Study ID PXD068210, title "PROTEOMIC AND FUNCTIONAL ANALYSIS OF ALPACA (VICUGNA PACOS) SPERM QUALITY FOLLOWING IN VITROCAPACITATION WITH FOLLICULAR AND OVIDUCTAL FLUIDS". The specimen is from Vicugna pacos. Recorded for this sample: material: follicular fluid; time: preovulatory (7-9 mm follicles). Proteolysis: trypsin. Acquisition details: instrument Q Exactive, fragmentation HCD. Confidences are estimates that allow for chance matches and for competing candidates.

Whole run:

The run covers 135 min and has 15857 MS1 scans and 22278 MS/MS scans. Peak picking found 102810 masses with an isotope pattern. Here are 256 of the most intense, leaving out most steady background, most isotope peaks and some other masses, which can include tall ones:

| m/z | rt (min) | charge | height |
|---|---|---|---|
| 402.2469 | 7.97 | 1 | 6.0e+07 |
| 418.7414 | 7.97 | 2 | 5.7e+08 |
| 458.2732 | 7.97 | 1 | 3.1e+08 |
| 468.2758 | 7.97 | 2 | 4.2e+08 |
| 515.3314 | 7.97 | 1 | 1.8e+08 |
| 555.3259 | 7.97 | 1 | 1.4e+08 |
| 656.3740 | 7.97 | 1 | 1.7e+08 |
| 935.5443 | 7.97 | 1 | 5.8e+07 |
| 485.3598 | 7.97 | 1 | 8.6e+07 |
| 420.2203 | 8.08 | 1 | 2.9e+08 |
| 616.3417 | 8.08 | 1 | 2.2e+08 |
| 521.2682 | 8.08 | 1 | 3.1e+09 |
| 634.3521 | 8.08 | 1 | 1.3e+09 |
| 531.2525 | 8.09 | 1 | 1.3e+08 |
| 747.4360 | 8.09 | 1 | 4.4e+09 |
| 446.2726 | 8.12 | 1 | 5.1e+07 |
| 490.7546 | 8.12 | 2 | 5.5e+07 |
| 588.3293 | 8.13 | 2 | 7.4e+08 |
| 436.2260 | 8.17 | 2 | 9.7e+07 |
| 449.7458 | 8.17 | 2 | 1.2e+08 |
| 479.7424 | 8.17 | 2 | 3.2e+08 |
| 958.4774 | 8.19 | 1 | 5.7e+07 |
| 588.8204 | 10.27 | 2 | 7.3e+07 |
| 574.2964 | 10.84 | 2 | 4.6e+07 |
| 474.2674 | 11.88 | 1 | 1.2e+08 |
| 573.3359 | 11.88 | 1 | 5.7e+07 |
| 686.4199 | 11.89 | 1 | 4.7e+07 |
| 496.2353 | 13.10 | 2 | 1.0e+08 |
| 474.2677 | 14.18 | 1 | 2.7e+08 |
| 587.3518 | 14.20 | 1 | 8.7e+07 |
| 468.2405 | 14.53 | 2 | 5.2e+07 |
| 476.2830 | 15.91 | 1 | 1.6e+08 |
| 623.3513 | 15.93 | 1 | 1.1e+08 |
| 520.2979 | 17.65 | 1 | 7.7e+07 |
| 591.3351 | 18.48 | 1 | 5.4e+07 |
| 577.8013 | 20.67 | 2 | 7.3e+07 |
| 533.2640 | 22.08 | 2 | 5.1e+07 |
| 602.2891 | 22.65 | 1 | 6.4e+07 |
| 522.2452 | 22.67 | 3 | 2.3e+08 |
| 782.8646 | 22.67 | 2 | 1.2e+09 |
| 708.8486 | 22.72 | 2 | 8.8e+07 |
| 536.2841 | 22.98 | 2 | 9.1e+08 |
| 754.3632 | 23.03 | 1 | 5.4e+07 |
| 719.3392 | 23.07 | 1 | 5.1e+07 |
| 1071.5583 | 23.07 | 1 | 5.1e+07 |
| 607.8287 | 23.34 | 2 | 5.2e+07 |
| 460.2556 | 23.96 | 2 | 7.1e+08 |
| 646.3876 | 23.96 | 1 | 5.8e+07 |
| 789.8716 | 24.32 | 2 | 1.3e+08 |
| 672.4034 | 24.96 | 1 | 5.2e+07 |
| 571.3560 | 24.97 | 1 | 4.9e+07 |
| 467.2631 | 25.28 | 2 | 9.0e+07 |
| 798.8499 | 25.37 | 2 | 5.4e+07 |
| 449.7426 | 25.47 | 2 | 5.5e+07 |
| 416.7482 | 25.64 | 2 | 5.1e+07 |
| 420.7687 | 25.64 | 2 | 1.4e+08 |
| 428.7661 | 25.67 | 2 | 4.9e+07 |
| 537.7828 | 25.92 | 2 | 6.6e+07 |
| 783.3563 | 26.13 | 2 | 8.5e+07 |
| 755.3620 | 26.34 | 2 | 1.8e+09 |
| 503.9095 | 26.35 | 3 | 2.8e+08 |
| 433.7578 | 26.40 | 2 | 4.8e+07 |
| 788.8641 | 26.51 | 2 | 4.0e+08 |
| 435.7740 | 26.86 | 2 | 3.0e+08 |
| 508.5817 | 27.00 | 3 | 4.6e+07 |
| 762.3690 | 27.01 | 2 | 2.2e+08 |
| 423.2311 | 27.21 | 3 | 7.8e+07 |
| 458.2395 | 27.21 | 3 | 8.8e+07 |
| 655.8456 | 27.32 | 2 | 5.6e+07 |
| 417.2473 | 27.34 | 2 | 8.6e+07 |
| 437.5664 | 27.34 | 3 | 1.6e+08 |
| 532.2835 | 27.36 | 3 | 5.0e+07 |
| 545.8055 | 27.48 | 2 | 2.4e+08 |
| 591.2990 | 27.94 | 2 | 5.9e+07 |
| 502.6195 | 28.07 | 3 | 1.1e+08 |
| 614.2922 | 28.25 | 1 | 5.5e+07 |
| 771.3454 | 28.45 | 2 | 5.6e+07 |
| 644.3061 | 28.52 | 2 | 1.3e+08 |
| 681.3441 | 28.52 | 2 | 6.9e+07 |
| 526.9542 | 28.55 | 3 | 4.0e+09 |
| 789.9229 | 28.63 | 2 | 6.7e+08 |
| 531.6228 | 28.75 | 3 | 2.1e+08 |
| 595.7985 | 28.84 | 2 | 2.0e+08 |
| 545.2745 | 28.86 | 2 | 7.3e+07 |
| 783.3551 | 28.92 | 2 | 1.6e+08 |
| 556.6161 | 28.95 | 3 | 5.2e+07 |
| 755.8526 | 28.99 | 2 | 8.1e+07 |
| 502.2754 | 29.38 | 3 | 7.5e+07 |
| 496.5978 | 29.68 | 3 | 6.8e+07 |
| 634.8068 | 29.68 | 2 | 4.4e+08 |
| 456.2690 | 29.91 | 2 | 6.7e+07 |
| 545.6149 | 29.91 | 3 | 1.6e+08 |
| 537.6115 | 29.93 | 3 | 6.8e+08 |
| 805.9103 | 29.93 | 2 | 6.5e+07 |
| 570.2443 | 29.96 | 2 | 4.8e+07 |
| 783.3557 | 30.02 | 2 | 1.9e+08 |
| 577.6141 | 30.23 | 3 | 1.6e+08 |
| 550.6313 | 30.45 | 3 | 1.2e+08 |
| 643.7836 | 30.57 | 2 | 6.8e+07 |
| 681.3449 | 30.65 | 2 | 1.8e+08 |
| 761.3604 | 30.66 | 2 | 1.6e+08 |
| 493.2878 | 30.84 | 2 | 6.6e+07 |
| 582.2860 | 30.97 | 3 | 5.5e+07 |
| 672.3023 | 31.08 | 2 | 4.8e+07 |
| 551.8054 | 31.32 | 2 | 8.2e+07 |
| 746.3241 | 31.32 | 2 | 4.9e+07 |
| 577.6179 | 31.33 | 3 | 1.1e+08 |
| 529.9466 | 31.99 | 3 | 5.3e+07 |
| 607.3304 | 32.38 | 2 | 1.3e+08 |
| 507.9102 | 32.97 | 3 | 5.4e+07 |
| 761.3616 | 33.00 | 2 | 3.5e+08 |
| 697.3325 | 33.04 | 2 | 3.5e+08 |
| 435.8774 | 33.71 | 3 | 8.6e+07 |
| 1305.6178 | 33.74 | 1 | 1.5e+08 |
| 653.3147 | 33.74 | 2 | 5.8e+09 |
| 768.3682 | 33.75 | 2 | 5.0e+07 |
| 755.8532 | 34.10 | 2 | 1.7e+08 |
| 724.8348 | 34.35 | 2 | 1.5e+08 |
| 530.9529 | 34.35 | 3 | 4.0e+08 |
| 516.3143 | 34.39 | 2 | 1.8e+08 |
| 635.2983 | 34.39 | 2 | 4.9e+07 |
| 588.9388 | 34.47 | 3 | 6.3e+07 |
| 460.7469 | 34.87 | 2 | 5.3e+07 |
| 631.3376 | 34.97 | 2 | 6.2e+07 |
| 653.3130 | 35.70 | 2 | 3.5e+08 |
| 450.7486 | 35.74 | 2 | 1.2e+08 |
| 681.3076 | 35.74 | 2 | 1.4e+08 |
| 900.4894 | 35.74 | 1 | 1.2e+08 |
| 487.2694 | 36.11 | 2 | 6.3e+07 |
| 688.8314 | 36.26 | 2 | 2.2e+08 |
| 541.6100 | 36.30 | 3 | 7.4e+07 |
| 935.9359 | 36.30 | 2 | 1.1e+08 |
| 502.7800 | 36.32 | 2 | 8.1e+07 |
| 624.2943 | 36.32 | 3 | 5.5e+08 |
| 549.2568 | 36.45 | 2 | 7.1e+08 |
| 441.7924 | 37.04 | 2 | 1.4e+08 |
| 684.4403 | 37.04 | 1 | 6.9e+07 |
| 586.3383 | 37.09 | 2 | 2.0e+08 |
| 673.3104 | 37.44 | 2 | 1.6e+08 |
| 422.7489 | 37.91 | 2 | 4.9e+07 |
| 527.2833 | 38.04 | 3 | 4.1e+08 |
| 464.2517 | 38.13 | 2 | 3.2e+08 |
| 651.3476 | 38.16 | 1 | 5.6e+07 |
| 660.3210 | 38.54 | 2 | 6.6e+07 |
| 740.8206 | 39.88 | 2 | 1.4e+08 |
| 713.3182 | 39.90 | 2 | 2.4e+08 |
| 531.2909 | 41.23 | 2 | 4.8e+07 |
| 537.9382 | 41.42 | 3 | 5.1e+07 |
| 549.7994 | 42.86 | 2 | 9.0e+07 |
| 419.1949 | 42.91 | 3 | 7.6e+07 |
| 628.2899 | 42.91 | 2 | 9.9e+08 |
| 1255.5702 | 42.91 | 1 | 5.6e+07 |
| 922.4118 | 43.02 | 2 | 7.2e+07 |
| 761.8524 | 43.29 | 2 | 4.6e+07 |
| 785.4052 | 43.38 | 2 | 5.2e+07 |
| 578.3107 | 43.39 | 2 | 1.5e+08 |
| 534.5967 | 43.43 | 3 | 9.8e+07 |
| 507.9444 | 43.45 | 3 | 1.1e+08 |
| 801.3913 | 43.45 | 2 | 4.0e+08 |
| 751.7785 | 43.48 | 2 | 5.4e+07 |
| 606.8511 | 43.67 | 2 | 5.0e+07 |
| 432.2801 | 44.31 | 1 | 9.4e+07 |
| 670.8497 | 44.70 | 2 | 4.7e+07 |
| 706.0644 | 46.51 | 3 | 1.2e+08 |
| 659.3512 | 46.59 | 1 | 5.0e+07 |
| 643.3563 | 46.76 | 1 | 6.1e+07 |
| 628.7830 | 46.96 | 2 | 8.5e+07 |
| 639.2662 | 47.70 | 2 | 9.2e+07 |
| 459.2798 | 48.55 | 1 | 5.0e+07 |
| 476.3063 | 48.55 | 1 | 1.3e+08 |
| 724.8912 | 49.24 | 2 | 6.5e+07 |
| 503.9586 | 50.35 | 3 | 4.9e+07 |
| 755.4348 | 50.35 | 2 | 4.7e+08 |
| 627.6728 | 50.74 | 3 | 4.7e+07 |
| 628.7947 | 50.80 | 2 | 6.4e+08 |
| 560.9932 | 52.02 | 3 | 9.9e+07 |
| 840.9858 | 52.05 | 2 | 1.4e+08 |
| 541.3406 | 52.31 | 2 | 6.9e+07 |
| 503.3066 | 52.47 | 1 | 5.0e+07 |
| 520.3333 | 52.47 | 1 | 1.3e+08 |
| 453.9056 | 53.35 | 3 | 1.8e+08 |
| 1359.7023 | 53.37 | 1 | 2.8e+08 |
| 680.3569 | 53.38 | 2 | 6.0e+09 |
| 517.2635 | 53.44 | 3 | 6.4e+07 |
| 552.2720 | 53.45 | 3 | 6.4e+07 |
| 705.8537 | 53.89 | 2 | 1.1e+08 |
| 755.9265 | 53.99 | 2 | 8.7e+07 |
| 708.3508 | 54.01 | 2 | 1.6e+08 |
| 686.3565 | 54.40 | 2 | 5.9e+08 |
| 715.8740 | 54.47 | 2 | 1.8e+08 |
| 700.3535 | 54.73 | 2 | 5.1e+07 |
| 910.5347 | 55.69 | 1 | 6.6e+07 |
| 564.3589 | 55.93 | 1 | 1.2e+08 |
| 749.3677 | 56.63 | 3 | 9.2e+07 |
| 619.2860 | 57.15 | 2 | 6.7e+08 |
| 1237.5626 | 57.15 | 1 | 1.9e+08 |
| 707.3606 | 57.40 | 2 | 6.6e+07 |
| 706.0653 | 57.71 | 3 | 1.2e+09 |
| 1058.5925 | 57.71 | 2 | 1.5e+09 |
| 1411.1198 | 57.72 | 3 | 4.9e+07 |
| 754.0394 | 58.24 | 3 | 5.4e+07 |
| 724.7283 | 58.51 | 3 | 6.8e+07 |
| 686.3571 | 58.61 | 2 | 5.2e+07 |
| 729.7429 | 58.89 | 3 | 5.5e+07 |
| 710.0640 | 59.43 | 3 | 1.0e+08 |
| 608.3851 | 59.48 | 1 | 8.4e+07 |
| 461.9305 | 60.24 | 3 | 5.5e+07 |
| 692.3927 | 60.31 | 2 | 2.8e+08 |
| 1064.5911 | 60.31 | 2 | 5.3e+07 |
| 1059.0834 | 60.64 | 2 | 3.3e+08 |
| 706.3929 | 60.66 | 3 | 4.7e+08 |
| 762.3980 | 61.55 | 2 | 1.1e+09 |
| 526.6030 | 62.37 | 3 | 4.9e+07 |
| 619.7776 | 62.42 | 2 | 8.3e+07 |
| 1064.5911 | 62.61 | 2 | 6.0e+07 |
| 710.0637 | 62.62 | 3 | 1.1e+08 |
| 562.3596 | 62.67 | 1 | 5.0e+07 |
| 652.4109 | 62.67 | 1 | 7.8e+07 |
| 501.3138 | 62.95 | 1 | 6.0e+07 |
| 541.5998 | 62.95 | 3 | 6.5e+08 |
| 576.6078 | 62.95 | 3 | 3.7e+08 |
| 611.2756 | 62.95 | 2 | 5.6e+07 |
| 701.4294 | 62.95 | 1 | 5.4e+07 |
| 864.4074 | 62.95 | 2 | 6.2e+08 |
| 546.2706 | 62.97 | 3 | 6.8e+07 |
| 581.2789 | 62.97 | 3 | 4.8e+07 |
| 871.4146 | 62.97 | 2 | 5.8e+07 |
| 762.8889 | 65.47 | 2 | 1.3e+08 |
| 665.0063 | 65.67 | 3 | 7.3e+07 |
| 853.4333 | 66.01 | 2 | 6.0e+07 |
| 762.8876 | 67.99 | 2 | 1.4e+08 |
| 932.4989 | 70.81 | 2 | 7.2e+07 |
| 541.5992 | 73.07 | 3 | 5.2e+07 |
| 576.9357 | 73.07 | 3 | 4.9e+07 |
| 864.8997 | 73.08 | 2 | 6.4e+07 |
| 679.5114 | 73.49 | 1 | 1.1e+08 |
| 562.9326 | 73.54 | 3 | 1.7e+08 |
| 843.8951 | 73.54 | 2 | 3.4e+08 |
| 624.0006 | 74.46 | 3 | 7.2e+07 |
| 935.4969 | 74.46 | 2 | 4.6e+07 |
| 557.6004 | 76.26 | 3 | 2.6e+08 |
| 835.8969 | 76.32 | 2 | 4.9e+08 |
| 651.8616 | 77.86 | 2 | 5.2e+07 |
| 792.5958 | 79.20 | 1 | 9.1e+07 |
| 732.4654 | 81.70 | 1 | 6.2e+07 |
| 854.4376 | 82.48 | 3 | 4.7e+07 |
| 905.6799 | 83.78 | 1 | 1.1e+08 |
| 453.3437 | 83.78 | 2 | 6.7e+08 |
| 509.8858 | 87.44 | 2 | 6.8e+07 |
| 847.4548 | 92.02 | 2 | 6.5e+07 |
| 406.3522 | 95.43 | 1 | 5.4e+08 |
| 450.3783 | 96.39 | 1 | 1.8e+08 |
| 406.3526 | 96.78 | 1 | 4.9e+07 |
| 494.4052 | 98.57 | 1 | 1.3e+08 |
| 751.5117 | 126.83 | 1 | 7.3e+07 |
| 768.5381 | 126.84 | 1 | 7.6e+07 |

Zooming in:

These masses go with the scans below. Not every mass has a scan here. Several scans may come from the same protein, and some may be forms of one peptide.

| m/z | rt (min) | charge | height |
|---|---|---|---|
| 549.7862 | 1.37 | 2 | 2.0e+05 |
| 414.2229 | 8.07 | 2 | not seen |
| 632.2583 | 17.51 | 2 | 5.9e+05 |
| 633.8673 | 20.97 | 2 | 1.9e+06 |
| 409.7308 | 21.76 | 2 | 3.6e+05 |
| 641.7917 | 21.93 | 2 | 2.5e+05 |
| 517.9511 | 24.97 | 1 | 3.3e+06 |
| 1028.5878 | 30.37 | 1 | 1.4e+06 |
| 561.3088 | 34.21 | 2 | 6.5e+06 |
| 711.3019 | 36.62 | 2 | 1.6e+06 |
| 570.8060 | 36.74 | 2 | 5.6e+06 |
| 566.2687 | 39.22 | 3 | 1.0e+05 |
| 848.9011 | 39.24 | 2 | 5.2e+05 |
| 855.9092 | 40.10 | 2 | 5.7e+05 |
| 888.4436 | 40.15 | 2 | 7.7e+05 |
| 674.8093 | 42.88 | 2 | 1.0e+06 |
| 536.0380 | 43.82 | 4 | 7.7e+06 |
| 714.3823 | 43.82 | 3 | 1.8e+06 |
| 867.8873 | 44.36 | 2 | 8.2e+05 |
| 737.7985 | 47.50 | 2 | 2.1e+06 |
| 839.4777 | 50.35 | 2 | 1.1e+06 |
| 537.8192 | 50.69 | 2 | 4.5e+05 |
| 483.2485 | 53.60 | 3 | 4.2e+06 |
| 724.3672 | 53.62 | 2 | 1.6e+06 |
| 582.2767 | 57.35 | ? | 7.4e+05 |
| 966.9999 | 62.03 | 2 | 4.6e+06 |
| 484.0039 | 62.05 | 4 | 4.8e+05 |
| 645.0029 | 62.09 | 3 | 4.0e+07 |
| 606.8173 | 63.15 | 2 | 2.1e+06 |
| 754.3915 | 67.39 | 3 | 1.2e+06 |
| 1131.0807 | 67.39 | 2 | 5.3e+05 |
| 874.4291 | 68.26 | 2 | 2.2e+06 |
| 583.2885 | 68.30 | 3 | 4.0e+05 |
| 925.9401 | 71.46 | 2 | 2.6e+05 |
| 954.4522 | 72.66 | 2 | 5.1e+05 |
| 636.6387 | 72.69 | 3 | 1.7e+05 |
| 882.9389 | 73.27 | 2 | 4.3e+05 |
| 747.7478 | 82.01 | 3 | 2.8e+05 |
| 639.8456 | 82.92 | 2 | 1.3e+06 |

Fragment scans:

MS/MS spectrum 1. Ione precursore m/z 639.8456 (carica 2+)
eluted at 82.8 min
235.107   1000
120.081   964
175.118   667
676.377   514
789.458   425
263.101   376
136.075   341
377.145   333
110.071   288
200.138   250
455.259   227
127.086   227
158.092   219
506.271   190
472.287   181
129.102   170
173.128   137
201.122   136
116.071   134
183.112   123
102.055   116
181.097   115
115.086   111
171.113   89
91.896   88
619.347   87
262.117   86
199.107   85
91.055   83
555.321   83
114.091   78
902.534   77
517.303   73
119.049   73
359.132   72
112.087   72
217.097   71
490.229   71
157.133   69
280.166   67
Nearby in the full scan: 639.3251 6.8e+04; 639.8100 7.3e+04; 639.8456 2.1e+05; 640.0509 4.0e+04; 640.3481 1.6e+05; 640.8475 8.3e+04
Possible sequences:
1. DFNILGFPTVR - 99%
Assignments:
112.09 R-NH3 immonium
120.08 F immonium
158.09 y1-NH3+
171.11 int LG
173.13 int TV-CO
175.12 y1+
181.10 int PT-H2O
183.11 int TV-H2O
199.11 int PT
201.12 int TV
235.11 a2+
262.12 int FN
263.10 b2+
359.13 b3-H2O+
377.15 b3+
455.26 y4-NH3+
472.29 y4+
490.23 b4+
619.35 y5+
676.38 y6+
789.46 y7+
902.53 y8+

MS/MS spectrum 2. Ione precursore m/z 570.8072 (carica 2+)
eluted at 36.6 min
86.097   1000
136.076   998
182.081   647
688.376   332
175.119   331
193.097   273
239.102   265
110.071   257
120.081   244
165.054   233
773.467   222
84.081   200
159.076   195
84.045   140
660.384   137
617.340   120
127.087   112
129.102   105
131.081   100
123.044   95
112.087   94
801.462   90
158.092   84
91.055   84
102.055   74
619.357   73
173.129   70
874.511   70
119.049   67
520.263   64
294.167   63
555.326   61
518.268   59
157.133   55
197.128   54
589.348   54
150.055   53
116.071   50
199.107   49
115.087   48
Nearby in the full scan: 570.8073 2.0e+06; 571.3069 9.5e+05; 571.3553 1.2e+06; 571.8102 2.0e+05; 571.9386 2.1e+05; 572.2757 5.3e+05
Possible sequences:
1. RPYTVAITGY - 99%
Assignments:
86.10 L/I immonium
112.09 R-NH3 immonium
131.08 int TG-CO
136.08 Y immonium
159.08 int TG
182.08 y1+
239.10 y2+
518.27 b4+
589.35 a5+
617.34 b5+
660.38 a6+
688.38 b6+
773.47 a7+
801.46 b7+

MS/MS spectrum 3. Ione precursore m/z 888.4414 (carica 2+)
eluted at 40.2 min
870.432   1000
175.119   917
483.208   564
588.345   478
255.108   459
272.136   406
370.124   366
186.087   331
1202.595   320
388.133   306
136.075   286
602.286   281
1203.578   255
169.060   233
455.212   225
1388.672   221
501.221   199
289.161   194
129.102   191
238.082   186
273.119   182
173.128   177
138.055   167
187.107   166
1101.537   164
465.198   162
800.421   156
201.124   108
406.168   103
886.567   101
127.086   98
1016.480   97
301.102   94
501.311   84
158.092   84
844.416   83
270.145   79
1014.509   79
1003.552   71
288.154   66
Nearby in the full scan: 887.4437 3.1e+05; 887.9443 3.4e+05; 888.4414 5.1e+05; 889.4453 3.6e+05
Possible sequences:
1. GQSISVTSIRPC(+57.02)ATEAP selected as M+2 - 90%
Assignments:
158.09 a2+
169.06 b2-NH3+
186.09 b2+
187.11 y2+
255.11 b3-H2O+
270.15 int SIS-H2O
273.12 b3+
288.15 int SIS
1014.51 y9+
1101.54 y10+
1202.60 y11+
1388.67 y13+

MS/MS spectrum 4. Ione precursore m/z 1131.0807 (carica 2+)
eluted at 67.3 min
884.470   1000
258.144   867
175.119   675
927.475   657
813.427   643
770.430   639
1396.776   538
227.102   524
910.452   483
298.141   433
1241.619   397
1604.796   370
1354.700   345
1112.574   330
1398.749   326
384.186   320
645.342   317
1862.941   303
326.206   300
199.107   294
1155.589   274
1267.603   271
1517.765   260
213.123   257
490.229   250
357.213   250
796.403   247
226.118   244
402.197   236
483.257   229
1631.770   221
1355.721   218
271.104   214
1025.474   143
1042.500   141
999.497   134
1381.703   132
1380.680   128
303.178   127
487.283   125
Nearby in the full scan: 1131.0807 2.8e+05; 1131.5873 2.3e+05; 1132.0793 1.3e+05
Possible sequences: no reliable match

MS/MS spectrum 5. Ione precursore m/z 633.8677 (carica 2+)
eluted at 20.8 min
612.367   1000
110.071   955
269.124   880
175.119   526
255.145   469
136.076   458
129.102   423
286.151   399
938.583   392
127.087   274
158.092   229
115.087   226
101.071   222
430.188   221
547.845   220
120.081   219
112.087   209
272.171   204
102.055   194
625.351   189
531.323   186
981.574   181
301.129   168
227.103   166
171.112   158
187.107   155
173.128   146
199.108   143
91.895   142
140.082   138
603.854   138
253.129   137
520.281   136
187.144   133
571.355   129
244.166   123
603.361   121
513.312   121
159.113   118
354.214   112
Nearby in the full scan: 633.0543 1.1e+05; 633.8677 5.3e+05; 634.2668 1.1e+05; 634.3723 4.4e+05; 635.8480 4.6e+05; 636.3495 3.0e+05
Possible sequences:
1. ERPTK(+43.01)VQLPR - 35%
Assignments:
101.07 Q immonium
102.06 a1+
112.09 R-NH3 immonium
158.09 y1-NH3+
175.12 y1+
255.15 y2-NH3+
269.12 b2-NH3+
272.17 y2+
286.15 b2+
513.31 y4+
625.35 p-NH3++
981.57 y8+

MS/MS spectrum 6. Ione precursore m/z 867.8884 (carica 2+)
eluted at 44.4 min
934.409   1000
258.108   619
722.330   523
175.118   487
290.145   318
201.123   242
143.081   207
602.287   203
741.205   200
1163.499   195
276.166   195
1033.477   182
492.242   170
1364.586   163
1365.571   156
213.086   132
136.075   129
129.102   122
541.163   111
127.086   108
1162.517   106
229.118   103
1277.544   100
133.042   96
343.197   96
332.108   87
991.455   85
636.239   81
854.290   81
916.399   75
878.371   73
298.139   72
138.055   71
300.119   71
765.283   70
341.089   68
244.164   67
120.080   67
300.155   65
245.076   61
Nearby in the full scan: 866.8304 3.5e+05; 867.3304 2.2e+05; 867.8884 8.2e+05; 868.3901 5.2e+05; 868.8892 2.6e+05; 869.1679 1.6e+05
Possible sequences:
1. AADLSDQ(+0.98)VPDTESETR - 99%
Assignments:
143.08 b2+
175.12 y1+
201.12 int LS
213.09 int PD
229.12 int DL
245.08 int DQ(+0.98)
258.11 b3+
276.17 y2+
300.16 int ADL
332.11 int SDQ(+0.98)
492.24 y4+
722.33 y6+
916.40 y8-H2O+
934.41 y8+
1033.48 y9+
1162.52 y10+
1277.54 y11+
1364.59 y12+

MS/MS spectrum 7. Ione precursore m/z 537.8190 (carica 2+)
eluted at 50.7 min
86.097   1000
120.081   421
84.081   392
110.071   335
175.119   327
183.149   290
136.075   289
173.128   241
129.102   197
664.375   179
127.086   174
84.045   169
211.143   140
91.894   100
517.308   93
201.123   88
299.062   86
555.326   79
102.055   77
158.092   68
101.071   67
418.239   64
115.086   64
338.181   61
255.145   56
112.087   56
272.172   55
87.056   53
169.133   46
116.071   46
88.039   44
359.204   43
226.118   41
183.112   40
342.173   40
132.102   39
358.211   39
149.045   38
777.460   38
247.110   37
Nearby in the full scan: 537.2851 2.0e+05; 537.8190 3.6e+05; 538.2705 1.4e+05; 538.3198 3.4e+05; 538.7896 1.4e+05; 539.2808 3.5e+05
Possible sequences:
1. SLPLFVGSVR - 99%
Assignments:
86.10 L/I immonium
112.09 R-NH3 immonium
120.08 F immonium
158.09 y1-NH3+
173.13 a2+
175.12 y1+
183.11 b2-H2O+
183.15 int LP-CO
201.12 b2+
211.14 int LP
358.21 int PLF
418.24 y4+
517.31 y5+
664.38 y6+
777.46 y7+

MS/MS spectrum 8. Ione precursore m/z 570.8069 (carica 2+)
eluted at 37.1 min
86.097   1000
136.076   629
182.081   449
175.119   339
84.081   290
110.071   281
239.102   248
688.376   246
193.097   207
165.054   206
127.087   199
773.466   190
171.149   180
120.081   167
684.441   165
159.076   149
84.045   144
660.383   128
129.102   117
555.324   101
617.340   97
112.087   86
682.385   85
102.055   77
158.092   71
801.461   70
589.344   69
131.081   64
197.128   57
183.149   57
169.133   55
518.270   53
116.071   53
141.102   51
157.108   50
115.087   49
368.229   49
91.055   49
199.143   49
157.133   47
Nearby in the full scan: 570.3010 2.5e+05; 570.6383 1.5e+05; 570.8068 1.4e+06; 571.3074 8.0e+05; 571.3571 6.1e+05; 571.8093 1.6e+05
The same precursor as scan 2. Recurring here: that scan's b4+, b5+, b6+, b7+, y1+ and y2+.
Possible sequences:
1. RPYTVAITGY - 99%
Assignments:
86.10 L/I immonium
112.09 R-NH3 immonium
131.08 int TG-CO
136.08 Y immonium
159.08 int TG
182.08 y1+
239.10 y2+
518.27 b4+
589.34 a5+
617.34 b5+
660.38 a6+
688.38 b6+
773.47 a7+
801.46 b7+

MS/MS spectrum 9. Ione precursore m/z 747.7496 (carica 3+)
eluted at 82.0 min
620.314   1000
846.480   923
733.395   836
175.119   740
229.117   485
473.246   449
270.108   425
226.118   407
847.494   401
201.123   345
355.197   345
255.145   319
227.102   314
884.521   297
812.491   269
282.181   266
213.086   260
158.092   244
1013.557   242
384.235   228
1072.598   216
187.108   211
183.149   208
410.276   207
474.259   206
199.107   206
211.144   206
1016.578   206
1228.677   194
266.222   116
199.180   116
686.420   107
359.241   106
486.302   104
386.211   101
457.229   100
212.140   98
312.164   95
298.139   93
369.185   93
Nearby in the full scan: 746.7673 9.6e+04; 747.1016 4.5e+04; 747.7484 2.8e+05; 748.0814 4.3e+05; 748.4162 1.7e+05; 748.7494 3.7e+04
Possible sequences:
1. LDVEFKPLAPDGILLFSGGPR - 99%
Assignments:
158.09 y1-NH3+
175.12 y1+
183.15 int PL-CO
201.12 a2+
211.14 int PL
213.09 int PD
229.12 b2+
255.15 y2-NH3+
270.11 int PDG
282.18 int PLA
312.16 y3-NH3+
369.19 y4-NH3+
386.21 y4+
410.28 int KPLA
457.23 b4+
473.25 y5+
486.30 int FKPL
620.31 y6+
733.40 y7+
846.48 y8+
1013.56 b9+
1016.58 y10+
1228.68 y12+

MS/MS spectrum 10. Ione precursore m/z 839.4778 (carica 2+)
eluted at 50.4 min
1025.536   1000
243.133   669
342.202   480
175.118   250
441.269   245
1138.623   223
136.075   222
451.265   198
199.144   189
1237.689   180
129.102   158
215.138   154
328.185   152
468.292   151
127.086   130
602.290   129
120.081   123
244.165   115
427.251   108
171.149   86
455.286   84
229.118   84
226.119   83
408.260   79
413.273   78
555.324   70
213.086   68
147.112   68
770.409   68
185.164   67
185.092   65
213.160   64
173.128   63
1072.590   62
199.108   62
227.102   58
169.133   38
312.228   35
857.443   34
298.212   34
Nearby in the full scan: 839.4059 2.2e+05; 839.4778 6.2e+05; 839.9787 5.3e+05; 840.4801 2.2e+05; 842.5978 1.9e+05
Possible sequences:
1. IQ(+0.98)VVVLPASGASSPPVR - 98%
Assignments:
171.15 int VV-CO
175.12 y1+
185.09 int SP
185.16 int VL-CO
199.14 int VV
213.16 int VL
215.14 a2+
229.12 int Q(+0.98)V
243.13 b2+
298.21 int VVV
312.23 int VVL
328.19 int Q(+0.98)VV
342.20 b3+
413.27 a4+
427.25 int Q(+0.98)VVV
441.27 b4+
451.27 y4-NH3+
468.29 y4+
555.32 y5+
770.41 y8+
857.44 y9+
1025.54 y11+
1138.62 y12+
1237.69 y13+

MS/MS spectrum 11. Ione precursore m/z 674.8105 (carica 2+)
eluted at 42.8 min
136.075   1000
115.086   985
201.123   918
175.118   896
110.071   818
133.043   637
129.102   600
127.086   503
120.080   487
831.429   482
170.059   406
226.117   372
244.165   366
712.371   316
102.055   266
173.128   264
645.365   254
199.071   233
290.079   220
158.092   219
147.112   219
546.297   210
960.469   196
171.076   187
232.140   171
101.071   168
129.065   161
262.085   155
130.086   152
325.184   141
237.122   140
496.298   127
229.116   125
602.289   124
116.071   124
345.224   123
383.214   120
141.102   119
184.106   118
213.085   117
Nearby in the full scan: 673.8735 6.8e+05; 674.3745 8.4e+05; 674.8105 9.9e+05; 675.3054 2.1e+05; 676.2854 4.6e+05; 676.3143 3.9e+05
Possible sequences:
1. DIC(+57.02)EGQ(+0.98)VNSLGR - 98%
Assignments:
102.06 E immonium
133.04 C(cam) immonium
158.09 y1-NH3+
175.12 y1+
201.12 a2+
229.12 b2+
232.14 y2+
345.22 y3+
546.30 y5+
645.37 y6+
831.43 y8+
960.47 y9+

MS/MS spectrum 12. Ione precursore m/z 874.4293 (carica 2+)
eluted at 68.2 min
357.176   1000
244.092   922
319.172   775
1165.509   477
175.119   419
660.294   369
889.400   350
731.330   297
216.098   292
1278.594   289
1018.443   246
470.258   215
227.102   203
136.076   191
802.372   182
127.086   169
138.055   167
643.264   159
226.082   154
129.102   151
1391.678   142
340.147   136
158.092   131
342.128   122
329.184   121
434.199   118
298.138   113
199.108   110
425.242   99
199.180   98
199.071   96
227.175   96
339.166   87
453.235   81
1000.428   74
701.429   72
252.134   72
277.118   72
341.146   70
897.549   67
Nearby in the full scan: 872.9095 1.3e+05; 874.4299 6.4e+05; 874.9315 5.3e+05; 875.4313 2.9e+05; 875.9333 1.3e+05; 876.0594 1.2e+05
Possible sequences:
1. NELLLFESAAPEDSGR - 99%
Assignments:
158.09 y1-NH3+
175.12 y1+
199.11 int PE-CO
199.18 int LL-CO
216.10 a2+
226.08 b2-H2O+
227.10 int PE
227.18 int LL
244.09 b2+
277.12 int FE
298.14 int APE
319.17 y3+
329.18 a3+
339.17 b3-H2O+
340.15 b3-NH3+
342.13 int PED
357.18 b3+
434.20 y4+
453.24 b4-NH3+
470.26 b4+
643.26 y6-NH3+
660.29 y6+
731.33 y7+
802.37 y8+
889.40 y9+
1000.43 y10-H2O+
1018.44 y10+
1165.51 y11+
1278.59 y12+
1391.68 y13+

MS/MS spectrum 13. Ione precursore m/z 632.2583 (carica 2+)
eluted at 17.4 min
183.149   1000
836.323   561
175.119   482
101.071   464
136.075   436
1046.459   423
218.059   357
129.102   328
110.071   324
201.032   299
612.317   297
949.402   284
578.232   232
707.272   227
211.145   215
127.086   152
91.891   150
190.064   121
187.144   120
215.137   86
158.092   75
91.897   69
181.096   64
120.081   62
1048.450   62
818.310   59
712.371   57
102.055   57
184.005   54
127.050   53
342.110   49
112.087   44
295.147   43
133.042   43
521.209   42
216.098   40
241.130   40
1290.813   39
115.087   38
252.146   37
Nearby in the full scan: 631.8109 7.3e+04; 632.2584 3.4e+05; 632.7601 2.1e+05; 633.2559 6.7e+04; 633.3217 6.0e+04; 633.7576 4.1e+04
Possible sequences:
1. GC(+57.02)PIEEGC(+57.02)GER - 99%
Assignments:
102.06 E immonium
112.09 R-NH3 immonium
133.04 C(cam) immonium
158.09 y1-NH3+
175.12 y1+
190.06 a2+
218.06 b2+
521.21 y4+
578.23 y5+
707.27 y6+
818.31 y7-H2O+
836.32 y7+
949.40 y8+
1046.46 y9+

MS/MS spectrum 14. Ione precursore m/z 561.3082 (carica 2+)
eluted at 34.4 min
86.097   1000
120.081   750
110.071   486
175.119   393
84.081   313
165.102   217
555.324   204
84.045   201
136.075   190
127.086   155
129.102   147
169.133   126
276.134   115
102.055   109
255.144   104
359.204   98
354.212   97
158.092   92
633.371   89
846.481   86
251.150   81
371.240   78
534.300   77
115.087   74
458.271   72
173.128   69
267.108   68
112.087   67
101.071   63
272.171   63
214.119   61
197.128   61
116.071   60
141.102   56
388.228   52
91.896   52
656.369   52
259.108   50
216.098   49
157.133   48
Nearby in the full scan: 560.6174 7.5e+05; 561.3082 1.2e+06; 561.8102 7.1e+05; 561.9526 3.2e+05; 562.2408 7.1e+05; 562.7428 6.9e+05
Possible sequences:
1. FQNVVYPVR - 98%
Assignments:
84.05 Q-NH3 immonium
101.07 Q immonium
112.09 R-NH3 immonium
120.08 F immonium
136.08 Y immonium
158.09 y1-NH3+
175.12 y1+
259.11 b2-NH3+
276.13 b2+
354.21 y3-NH3+
371.24 y3+
534.30 y4+
633.37 y5+
846.48 y7+

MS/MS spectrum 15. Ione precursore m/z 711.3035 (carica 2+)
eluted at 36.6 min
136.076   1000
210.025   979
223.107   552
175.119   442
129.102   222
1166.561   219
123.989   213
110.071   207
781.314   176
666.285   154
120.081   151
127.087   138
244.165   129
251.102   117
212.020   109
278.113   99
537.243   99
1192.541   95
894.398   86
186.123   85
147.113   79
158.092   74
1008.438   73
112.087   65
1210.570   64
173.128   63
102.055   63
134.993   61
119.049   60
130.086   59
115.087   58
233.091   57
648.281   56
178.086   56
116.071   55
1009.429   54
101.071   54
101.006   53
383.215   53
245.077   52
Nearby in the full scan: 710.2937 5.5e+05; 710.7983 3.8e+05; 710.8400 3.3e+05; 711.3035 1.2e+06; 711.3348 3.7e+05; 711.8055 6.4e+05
Possible sequences:
1. SYYNLDETC(+57.02)TR - 99%
Assignments:
102.06 E immonium
112.09 R-NH3 immonium
136.08 Y immonium
158.09 y1-NH3+
175.12 y1+
223.11 a2+
233.09 b2-H2O+
245.08 int DE
251.10 b2+
278.11 int YN
537.24 y4+
648.28 y5-H2O+
666.29 y5+
781.31 y6+
894.40 y7+
1008.44 y8+

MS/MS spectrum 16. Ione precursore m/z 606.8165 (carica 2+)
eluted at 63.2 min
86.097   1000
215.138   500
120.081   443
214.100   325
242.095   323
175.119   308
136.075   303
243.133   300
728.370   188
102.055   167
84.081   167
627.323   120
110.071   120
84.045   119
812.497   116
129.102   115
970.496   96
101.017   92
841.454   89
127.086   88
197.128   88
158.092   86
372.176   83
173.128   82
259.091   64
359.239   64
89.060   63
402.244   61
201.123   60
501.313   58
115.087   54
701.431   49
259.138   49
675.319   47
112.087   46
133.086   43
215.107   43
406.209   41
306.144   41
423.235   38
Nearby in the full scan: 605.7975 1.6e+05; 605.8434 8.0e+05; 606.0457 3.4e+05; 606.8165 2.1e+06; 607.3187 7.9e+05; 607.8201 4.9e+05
Possible sequences:
1. LEEITGFFTR - 99%
Assignments:
84.05 E-H2O immonium
86.10 L/I immonium
102.06 E immonium
112.09 R-NH3 immonium
120.08 F immonium
158.09 y1-NH3+
175.12 y1+
215.14 a2+
243.13 b2+
259.09 int EE
259.14 y2-NH3+
306.14 int TGF
372.18 b3+
406.21 y3-NH3+
423.24 y3+
627.32 y5+
728.37 y6+
841.45 y7+
970.50 y8+

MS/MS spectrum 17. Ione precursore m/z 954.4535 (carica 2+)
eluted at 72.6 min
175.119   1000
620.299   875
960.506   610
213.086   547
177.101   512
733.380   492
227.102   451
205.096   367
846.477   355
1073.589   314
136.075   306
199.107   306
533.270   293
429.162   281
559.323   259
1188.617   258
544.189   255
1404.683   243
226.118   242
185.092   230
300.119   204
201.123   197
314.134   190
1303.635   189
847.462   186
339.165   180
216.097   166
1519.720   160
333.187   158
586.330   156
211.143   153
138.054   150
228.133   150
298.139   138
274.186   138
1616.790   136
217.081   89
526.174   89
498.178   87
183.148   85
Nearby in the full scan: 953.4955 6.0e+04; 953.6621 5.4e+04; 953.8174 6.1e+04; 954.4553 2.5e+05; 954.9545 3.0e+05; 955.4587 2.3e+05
Possible sequences:
1. GFSPDTDDLNLLSSGVDR - 99%
Assignments:
175.12 y1+
177.10 a2+
185.09 int SP
201.12 int LS
205.10 b2+
213.09 int PD
217.08 int DT
228.13 int LN
300.12 int SPD
314.13 int PDT
429.16 int PDTD
533.27 y5+
544.19 int PDTDD
620.30 y6+
733.38 y7+
846.48 y8+
960.51 y9+
1073.59 y10+
1188.62 y11+
1303.64 y12+
1404.68 y13+
1616.79 y15+

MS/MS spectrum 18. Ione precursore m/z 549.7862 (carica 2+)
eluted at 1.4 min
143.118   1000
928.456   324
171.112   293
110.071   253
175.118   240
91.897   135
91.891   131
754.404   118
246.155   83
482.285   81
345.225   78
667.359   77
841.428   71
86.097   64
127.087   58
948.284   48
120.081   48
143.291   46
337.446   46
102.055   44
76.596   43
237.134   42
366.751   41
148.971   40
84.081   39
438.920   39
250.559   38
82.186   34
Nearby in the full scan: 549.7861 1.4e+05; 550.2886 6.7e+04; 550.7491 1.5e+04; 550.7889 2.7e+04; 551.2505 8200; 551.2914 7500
Possible sequences:
1. AVSSSGQHVAR - 99%
Assignments:
110.07 H immonium
143.12 a2+
171.11 b2+
175.12 y1+
237.13 int HV
246.16 y2+
345.23 y3+
482.29 y4+
667.36 y6+
754.40 y7+
841.43 y8+
928.46 y9+

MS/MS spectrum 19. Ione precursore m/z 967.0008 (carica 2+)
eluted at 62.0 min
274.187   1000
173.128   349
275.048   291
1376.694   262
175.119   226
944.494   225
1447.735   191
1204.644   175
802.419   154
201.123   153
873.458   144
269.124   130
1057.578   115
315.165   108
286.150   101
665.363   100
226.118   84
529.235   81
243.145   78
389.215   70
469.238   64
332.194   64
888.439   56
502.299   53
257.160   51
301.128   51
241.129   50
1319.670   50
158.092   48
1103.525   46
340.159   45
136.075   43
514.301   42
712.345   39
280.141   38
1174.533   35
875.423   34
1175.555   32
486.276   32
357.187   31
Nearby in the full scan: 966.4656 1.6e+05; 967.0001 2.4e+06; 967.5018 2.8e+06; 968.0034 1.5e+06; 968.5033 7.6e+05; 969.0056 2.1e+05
Possible sequences:
1. SINK(+43.01)AGDFLAAHYLDVR - 90%
Assignments:
136.08 Y immonium
158.09 y1-NH3+
173.13 a2+
175.12 y1+
201.12 b2+
243.15 int K(+43.01)A
257.16 y2-NH3+
274.19 y2+
280.14 int AAH
286.15 int NK(+43.01)
301.13 int HY
315.17 b3+
332.19 int FLA
357.19 int NK(+43.01)A
389.22 y3+
469.24 b4-NH3+
502.30 y4+
665.36 y5+
802.42 y6+
873.46 y7+
944.49 y8+
1057.58 y9+
1204.64 y10+
1319.67 y11+
1376.69 y12+
1447.74 y13+

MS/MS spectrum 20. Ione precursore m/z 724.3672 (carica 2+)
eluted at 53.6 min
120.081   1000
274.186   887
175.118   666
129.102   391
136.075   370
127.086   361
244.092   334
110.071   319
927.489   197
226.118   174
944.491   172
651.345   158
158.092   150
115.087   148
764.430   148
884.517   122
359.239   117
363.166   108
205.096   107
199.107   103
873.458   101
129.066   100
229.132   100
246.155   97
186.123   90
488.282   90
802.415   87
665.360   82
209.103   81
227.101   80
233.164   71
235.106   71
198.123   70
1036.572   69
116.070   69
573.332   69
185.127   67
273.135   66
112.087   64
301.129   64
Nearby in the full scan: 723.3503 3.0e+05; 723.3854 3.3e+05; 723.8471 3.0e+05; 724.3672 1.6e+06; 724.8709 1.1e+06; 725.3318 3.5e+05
Compared with scan 19, this peptide measures about 485.27 Da lighter. The peaks in common include scan 19's y1+, y2+, y5+, y6+, y7+ and y8+.
Possible sequences:
1. AGDFLAAHYLDVR - 99%
Assignments:
110.07 H immonium
112.09 R-NH3 immonium
120.08 F immonium
129.07 b2+
136.08 Y immonium
158.09 y1-NH3+
175.12 y1+
185.13 int LA
209.10 int AH
244.09 b3+
273.14 int HY-CO
274.19 y2+
301.13 int HY
665.36 y5+
802.42 y6+
873.46 y7+
944.49 y8+

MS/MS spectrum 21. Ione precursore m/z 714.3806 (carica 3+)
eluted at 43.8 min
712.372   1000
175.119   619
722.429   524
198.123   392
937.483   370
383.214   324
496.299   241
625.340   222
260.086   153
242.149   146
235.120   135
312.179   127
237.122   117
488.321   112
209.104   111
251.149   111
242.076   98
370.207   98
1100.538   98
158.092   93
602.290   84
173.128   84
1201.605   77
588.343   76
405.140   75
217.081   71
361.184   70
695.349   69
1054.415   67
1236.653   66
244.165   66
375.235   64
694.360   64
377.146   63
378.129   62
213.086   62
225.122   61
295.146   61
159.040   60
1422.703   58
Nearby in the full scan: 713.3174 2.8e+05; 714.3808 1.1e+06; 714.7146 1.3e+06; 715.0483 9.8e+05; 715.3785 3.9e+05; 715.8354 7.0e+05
Possible sequences:
1. LQQVLHADSGPC(+57.02)LPHLLSR - 90%
Assignments:
158.09 y1-NH3+
175.12 y1+
225.12 b2-NH3+
242.08 int DSG-H2O
242.15 b2+
260.09 int DSG
370.21 b3+
375.24 y3+
488.32 y4+
722.43 y6+
1236.65 y11+
1422.70 y13+

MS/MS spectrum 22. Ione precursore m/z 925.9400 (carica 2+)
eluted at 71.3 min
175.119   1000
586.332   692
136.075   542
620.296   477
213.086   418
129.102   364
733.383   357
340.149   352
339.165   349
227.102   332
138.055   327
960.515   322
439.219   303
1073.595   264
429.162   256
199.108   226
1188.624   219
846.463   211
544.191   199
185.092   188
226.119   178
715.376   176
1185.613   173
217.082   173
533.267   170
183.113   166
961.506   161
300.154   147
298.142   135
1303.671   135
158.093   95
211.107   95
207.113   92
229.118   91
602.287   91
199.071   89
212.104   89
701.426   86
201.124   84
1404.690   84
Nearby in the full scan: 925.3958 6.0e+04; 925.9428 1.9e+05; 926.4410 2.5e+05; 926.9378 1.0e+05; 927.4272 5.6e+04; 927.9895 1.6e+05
Compared with scan 17, the neutral mass is about 57.03 Da lighter. Recurring here: scan 17's y5+, y6+, y7+, y8+, y9+, y10+, y11+ and y13+.
Possible sequences:
1. FSPDTDDLNLLSSGVDR - 99%
Assignments:
158.09 y1-NH3+
175.12 y1+
207.11 a2+
429.16 int PDTD
533.27 y5+
544.19 int PDTDD
602.29 y6-H2O+
620.30 y6+
715.38 y7-H2O+
733.38 y7+
846.46 y8+
960.52 y9+
1073.60 y10+
1188.62 y11+
1303.67 y12+
1404.69 y13+

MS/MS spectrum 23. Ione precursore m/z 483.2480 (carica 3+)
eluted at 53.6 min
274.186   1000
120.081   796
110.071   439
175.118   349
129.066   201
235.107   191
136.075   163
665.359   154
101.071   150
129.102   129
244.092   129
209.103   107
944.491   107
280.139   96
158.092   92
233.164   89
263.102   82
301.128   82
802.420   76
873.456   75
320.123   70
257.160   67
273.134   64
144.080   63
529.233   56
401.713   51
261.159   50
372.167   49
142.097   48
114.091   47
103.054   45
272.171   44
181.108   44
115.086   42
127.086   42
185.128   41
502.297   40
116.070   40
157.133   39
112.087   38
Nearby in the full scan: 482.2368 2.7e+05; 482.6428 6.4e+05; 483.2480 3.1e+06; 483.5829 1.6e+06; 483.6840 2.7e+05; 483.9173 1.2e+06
Same neutral mass as scan 20, at another charge and at about the same time. The peaks in common include scan 20's b2+, b3+, y1+, y2+, y5+, y6+, y7+ and y8+.
Possible sequences:
1. AGDFLAAHYLDVR - 99%
Assignments:
101.07 a2+
110.07 H immonium
112.09 R-NH3 immonium
120.08 F immonium
129.07 b2+
136.08 Y immonium
157.13 int LA-CO
158.09 y1-NH3+
175.12 y1+
181.11 int AH-CO
185.13 int LA
209.10 int AH
233.16 int FL-CO
235.11 int DF-CO
244.09 b3+
257.16 y2-NH3+
261.16 int FL
263.10 int DF
273.13 int HY-CO
274.19 y2+
280.14 int AAH
301.13 int HY
320.12 int GDF
372.17 int AHY
401.71 y6++
502.30 y4+
665.36 y5+
802.42 y6+
873.46 y7+
944.49 y8+

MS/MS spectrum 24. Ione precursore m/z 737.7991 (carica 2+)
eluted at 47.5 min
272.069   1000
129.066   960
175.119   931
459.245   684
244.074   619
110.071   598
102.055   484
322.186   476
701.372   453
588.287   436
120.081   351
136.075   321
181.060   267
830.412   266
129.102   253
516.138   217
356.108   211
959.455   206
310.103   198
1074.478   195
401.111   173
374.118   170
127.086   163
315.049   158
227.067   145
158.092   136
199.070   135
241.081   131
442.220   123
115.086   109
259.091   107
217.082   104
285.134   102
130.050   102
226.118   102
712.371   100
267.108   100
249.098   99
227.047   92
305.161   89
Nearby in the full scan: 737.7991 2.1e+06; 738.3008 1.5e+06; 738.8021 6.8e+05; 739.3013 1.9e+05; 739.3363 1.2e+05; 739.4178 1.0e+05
Possible sequences:
1. (-17.03)-QC(+57.02)EDEELEHFR - 99%
Assignments:
102.06 E immonium
110.07 H immonium
120.08 F immonium
158.09 y1-NH3+
175.12 y1+
241.08 int EE-H2O
244.07 a2+
249.10 int EH-H2O
259.09 int EE
267.11 int EH
272.07 b2+
285.13 int HF
305.16 y2-NH3+
322.19 y2+
356.11 int EDE-H2O
374.12 int EDE
401.11 b3+
442.22 y3-NH3+
459.25 y3+
516.14 b4+
588.29 y4+
701.37 y5+
830.41 y6+
959.46 y7+
1074.48 y8+

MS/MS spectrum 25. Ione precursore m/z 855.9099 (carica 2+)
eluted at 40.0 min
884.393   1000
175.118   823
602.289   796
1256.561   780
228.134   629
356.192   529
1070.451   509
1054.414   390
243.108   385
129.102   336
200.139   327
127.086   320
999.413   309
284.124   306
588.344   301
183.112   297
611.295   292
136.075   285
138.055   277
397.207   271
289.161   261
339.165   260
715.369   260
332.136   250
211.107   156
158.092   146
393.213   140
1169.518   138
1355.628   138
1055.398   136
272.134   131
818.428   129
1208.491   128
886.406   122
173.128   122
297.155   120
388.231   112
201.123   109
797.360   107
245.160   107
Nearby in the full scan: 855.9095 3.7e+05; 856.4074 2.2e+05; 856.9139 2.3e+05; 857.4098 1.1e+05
Possible sequences:
1. LNQVSVADSGEYVC(+71.04)R - 75%
Assignments:
136.08 Y immonium
158.09 y1-NH3+
175.12 y1+
200.14 a2+
211.11 b2-NH3+
228.13 b2+
243.11 int NQ
332.14 y2-NH3+
339.17 b3-NH3+
356.19 b3+
611.30 y4+
797.36 y6+
884.39 y7+
999.41 y8+
1070.45 y9+
1169.52 y10+
1256.56 y11+
1355.63 y12+

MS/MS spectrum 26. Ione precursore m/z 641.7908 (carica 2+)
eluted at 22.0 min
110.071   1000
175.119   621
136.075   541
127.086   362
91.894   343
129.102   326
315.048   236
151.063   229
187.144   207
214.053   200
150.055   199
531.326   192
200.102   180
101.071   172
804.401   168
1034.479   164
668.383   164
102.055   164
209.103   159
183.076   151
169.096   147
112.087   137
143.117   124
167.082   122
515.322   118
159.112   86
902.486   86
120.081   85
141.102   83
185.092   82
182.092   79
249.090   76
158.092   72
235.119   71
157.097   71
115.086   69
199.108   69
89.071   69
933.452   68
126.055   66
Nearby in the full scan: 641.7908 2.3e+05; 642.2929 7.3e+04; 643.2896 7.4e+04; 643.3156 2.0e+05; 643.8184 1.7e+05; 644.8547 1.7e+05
Possible sequences:
1. TM(+15.99)TEC(+57.02)EAGVLR - 99%
Assignments:
102.06 E immonium
112.09 R-NH3 immonium
158.09 y1-NH3+
175.12 y1+
185.09 b2-CH4SO+
249.09 b2+
515.32 y5+
804.40 y7+
933.45 y8+
1034.48 y9+

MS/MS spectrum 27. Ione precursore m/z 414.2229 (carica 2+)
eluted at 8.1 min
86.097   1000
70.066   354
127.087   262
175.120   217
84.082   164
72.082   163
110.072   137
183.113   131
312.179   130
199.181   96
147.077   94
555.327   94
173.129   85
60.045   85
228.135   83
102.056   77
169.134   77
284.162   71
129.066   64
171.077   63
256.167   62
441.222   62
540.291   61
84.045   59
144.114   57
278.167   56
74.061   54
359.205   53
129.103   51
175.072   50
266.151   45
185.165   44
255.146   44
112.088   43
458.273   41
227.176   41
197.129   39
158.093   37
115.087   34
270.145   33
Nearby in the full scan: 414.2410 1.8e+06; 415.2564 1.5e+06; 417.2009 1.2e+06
Possible sequences:
1. SSLVQ(+0.98)HR - 99%
Assignments:
60.05 a1+
72.08 V immonium
86.10 L/I immonium
110.07 H immonium
112.09 R-NH3 immonium
147.08 a2+
158.09 y1-NH3+
175.07 b2+
175.12 y1+
270.15 b3-H2O+
312.18 y2+
441.22 y3+
540.29 y4+

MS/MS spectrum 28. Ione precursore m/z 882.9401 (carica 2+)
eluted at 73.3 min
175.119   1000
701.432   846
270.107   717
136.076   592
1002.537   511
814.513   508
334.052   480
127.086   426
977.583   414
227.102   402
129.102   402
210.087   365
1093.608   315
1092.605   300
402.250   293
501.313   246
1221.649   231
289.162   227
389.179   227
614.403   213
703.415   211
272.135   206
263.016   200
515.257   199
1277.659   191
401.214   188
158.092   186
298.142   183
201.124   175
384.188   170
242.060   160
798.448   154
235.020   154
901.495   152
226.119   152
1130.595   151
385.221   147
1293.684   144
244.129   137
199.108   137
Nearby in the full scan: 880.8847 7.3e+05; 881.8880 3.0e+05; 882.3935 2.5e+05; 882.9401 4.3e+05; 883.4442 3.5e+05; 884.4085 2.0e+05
Possible sequences:
1. FAPGDFQGFALVNPQ(+0.98)R - 90%
Assignments:
158.09 y1-NH3+
175.12 y1+
226.12 int APG
270.11 int PGD
384.19 y3-NH3+
401.21 y3+
515.26 y4+
798.45 y7+
1002.54 y9+
1130.60 y10+
1277.66 y11+

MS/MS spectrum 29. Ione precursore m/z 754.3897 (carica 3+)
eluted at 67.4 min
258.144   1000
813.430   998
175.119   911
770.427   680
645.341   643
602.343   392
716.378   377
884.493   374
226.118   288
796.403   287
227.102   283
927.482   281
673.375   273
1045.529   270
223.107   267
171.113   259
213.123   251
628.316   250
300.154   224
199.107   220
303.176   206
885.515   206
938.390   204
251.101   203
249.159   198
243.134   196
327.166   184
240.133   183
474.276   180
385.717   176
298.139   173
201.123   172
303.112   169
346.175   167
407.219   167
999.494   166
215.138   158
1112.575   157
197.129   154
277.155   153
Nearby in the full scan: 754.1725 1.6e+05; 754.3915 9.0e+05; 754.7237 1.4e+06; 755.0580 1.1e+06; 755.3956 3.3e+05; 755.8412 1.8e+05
Possible sequences:
1. SGLVSGLSYLELDNPAGNK(+43.01)QR - 40%
Assignments:
171.11 int GL
175.12 y1+
201.12 int LS
215.14 int LE-CO
223.11 int SY-CO
226.12 int PAG
240.13 b3-H2O+
243.13 int LE
249.16 int YL-CO
251.10 int SY
258.14 b3+
277.16 int YL
303.18 y2+
407.22 y7++
474.28 y3+
628.32 y5-NH3+
645.34 y5+
716.38 y6+
796.40 y7-NH3+
813.43 y7+

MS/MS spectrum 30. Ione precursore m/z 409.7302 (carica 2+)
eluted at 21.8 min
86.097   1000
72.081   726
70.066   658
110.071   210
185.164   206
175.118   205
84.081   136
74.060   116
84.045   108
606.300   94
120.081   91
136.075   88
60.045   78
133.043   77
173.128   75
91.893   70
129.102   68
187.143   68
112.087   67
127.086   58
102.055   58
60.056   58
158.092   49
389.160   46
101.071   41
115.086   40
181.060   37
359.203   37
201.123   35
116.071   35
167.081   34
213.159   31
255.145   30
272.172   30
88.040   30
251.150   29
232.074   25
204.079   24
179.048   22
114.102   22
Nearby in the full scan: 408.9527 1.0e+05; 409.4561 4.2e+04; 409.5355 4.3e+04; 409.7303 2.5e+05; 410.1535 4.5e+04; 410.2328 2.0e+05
Possible sequences: no peptide assigned

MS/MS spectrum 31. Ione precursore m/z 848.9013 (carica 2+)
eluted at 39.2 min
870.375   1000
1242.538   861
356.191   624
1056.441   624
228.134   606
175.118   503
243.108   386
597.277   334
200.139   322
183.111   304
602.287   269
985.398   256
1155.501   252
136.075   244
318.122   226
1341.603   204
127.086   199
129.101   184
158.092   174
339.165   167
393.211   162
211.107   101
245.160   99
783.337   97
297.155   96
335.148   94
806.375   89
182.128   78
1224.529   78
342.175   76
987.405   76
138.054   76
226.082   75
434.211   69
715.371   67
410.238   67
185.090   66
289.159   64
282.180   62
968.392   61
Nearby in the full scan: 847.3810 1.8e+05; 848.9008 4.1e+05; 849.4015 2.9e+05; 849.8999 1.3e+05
Possible sequences:
1. LNQVSVADSGEYVC(+57.02)R - 99%
Assignments:
136.08 Y immonium
158.09 y1-NH3+
175.12 y1+
200.14 a2+
211.11 b2-NH3+
228.13 b2+
243.11 int NQ
318.12 y2-NH3+
335.15 y2+
339.17 b3-NH3+
342.18 int NQV
356.19 b3+
434.21 y3+
597.28 y4+
783.34 y6+
870.38 y7+
985.40 y8+
1056.44 y9+
1155.50 y10+
1224.53 y11-H2O+
1242.54 y11+
1341.60 y12+

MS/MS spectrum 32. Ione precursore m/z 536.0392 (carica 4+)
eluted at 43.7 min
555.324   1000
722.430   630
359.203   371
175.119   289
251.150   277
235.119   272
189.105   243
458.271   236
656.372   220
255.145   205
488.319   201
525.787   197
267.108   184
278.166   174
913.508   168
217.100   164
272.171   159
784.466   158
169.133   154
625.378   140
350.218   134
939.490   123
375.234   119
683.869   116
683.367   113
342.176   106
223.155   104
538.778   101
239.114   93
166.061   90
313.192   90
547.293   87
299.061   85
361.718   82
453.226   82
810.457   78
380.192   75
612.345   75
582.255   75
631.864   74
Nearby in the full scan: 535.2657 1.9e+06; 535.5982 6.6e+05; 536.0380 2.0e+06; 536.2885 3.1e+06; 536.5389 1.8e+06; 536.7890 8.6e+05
The same neutral mass as scan 21, in a different charge state and at about the same time. The peaks in common include scan 21's y1+, y3+, y4+ and y6+.
Possible sequences:
1. LQQVLHADSGPC(+57.02)LPHLLSR - 90%
Assignments:
175.12 y1+
313.19 y5++
350.22 int VLH
361.72 y6++
375.23 y3+
488.32 y4+
625.38 y5+
722.43 y6+

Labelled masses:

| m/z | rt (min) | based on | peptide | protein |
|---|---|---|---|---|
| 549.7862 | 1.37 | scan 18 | AVSSSGQHVAR | HSPG2 |
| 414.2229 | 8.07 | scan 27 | SSLVQ(+0.98)HR | Complement C3 (A0A6I9IV73) |
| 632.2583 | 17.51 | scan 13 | GC(+57.02)PIEEGC(+57.02)GER | Complement component C7 (A0ABM5D1R9) |
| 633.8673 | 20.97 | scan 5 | ERPTK(+43.01)VQLPR (only a guess) | SERPINF2, if the peptide is right |
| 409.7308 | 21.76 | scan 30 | unassigned | - |
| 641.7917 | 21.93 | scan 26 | TM(+15.99)TEC(+57.02)EAGVLR | Complement component C7 (A0ABM5D1R9) |
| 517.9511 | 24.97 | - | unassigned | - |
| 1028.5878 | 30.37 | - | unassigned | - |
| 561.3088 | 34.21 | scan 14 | FQNVVYPVR | HSPG2 |
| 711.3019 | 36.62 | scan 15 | SYYNLDETC(+57.02)TR | Complement C3 (A0A6I9IV73) |
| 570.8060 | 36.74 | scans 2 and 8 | RPYTVAITGY | Complement C3 (A0A6I9IV73) |
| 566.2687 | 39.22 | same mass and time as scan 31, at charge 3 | LNQVSVADSGEYVC(+57.02)R | HSPG2 |
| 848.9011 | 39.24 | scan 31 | LNQVSVADSGEYVC(+57.02)R | HSPG2 |
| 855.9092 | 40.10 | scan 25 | LNQVSVADSGEYVC(+71.04)R (uncertain) | HSPG2, if the peptide is right |
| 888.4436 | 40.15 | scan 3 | GQSISVTSIRPC(+57.02)ATEAP selected as M+2 | Complement component C7 (A0ABM5D1R9) |
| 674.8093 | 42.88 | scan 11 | DIC(+57.02)EGQ(+0.98)VNSLGR | Complement C3 (A0A6I9IV73) |
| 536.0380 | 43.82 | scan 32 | LQQVLHADSGPC(+57.02)LPHLLSR | SERPINF2 |
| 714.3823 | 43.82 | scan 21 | LQQVLHADSGPC(+57.02)LPHLLSR | SERPINF2 |
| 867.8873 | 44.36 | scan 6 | AADLSDQ(+0.98)VPDTESETR | Complement C3 (A0A6I9IV73) |
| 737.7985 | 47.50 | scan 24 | (-17.03)-QC(+57.02)EDEELEHFR | Complement component C7 (A0ABM5D1R9) |
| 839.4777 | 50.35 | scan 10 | IQ(+0.98)VVVLPASGASSPPVR | HSPG2 |
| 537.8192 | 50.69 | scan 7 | SLPLFVGSVR | SERPINF2 |
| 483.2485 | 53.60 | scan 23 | AGDFLAAHYLDVR | Complement C3 (A0A6I9IV73) |
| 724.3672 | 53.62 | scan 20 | AGDFLAAHYLDVR | Complement C3 (A0A6I9IV73) |
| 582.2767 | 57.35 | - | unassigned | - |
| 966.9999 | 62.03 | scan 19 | SINK(+43.01)AGDFLAAHYLDVR | Complement C3 (A0A6I9IV73) |
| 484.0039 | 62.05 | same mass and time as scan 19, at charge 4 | SINK(+43.01)AGDFLAAHYLDVR | Complement C3 (A0A6I9IV73) |
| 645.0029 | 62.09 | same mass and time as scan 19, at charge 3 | SINK(+43.01)AGDFLAAHYLDVR | Complement C3 (A0A6I9IV73) |
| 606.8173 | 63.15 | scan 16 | LEEITGFFTR | QSOX1 |
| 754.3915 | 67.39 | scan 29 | SGLVSGLSYLELDNPAGNK(+43.01)QR (only a guess) | Complement component C7 (A0ABM5D1R9), if the peptide is right |
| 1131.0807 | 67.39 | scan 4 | unassigned | - |
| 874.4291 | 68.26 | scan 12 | NELLLFESAAPEDSGR | HSPG2 |
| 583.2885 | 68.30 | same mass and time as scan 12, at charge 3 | NELLLFESAAPEDSGR | HSPG2 |
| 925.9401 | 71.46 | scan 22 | FSPDTDDLNLLSSGVDR | Complement C3 (A0A6I9IV73) |
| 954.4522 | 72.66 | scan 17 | GFSPDTDDLNLLSSGVDR | Complement C3 (A0A6I9IV73) |
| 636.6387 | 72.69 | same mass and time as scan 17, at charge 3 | GFSPDTDDLNLLSSGVDR | Complement C3 (A0A6I9IV73) |
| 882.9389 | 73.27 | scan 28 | FAPGDFQGFALVNPQ(+0.98)R | HSPG2 |
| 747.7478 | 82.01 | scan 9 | LDVEFKPLAPDGILLFSGGPR | HSPG2 |
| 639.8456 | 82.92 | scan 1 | DFNILGFPTVR | QSOX1 |

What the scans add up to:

- Scans 1 and 16: 2 peptides of Sulfhydryl oxidase (QSOX1, A0A6J0ATI7). These scans cover residues 111-121 and 172-181 of its 745 residues.
- Scans 2, 6, 8, 11, 15, 17, 19, 20, 22, 23 and 27: 9 peptides of Complement C3 (C3, A0A6I9IV73). These scans cover residues 965-980, 1157-1195, 1305-1311, 1411-1428 and 1482-1492 of its 1664 residues.
- Scans 3, 13, 24 and 26: 4 peptides of Complement component C7 (C7, A0ABM5D1R9). These scans cover residues 78-88, 544-554, 814-824 and 827-843 of its 843 residues. Scan 29 may belong here too.
- Scans 7, 21 and 32: 2 peptides of Alpha-2-antiplasmin isoform X1 (SERPINF2, A0A6J0AV35). These scans cover residues 132-150 and 425-434 of its 491 residues. Scan 5 may belong here too.
- Scans 9, 10, 12, 14, 18, 28 and 31: 7 peptides of Basement membrane-specific heparan sulfate proteoglycan core protein isoform X1 (HSPG2, A0ABM5EDP3). These scans cover residues 1365-1380, 1952-1962, 2055-2071, 2553-2561, 2707-2721, 3370-3385 and 3976-3996 of its 4414 residues. Scan 25 may belong here too.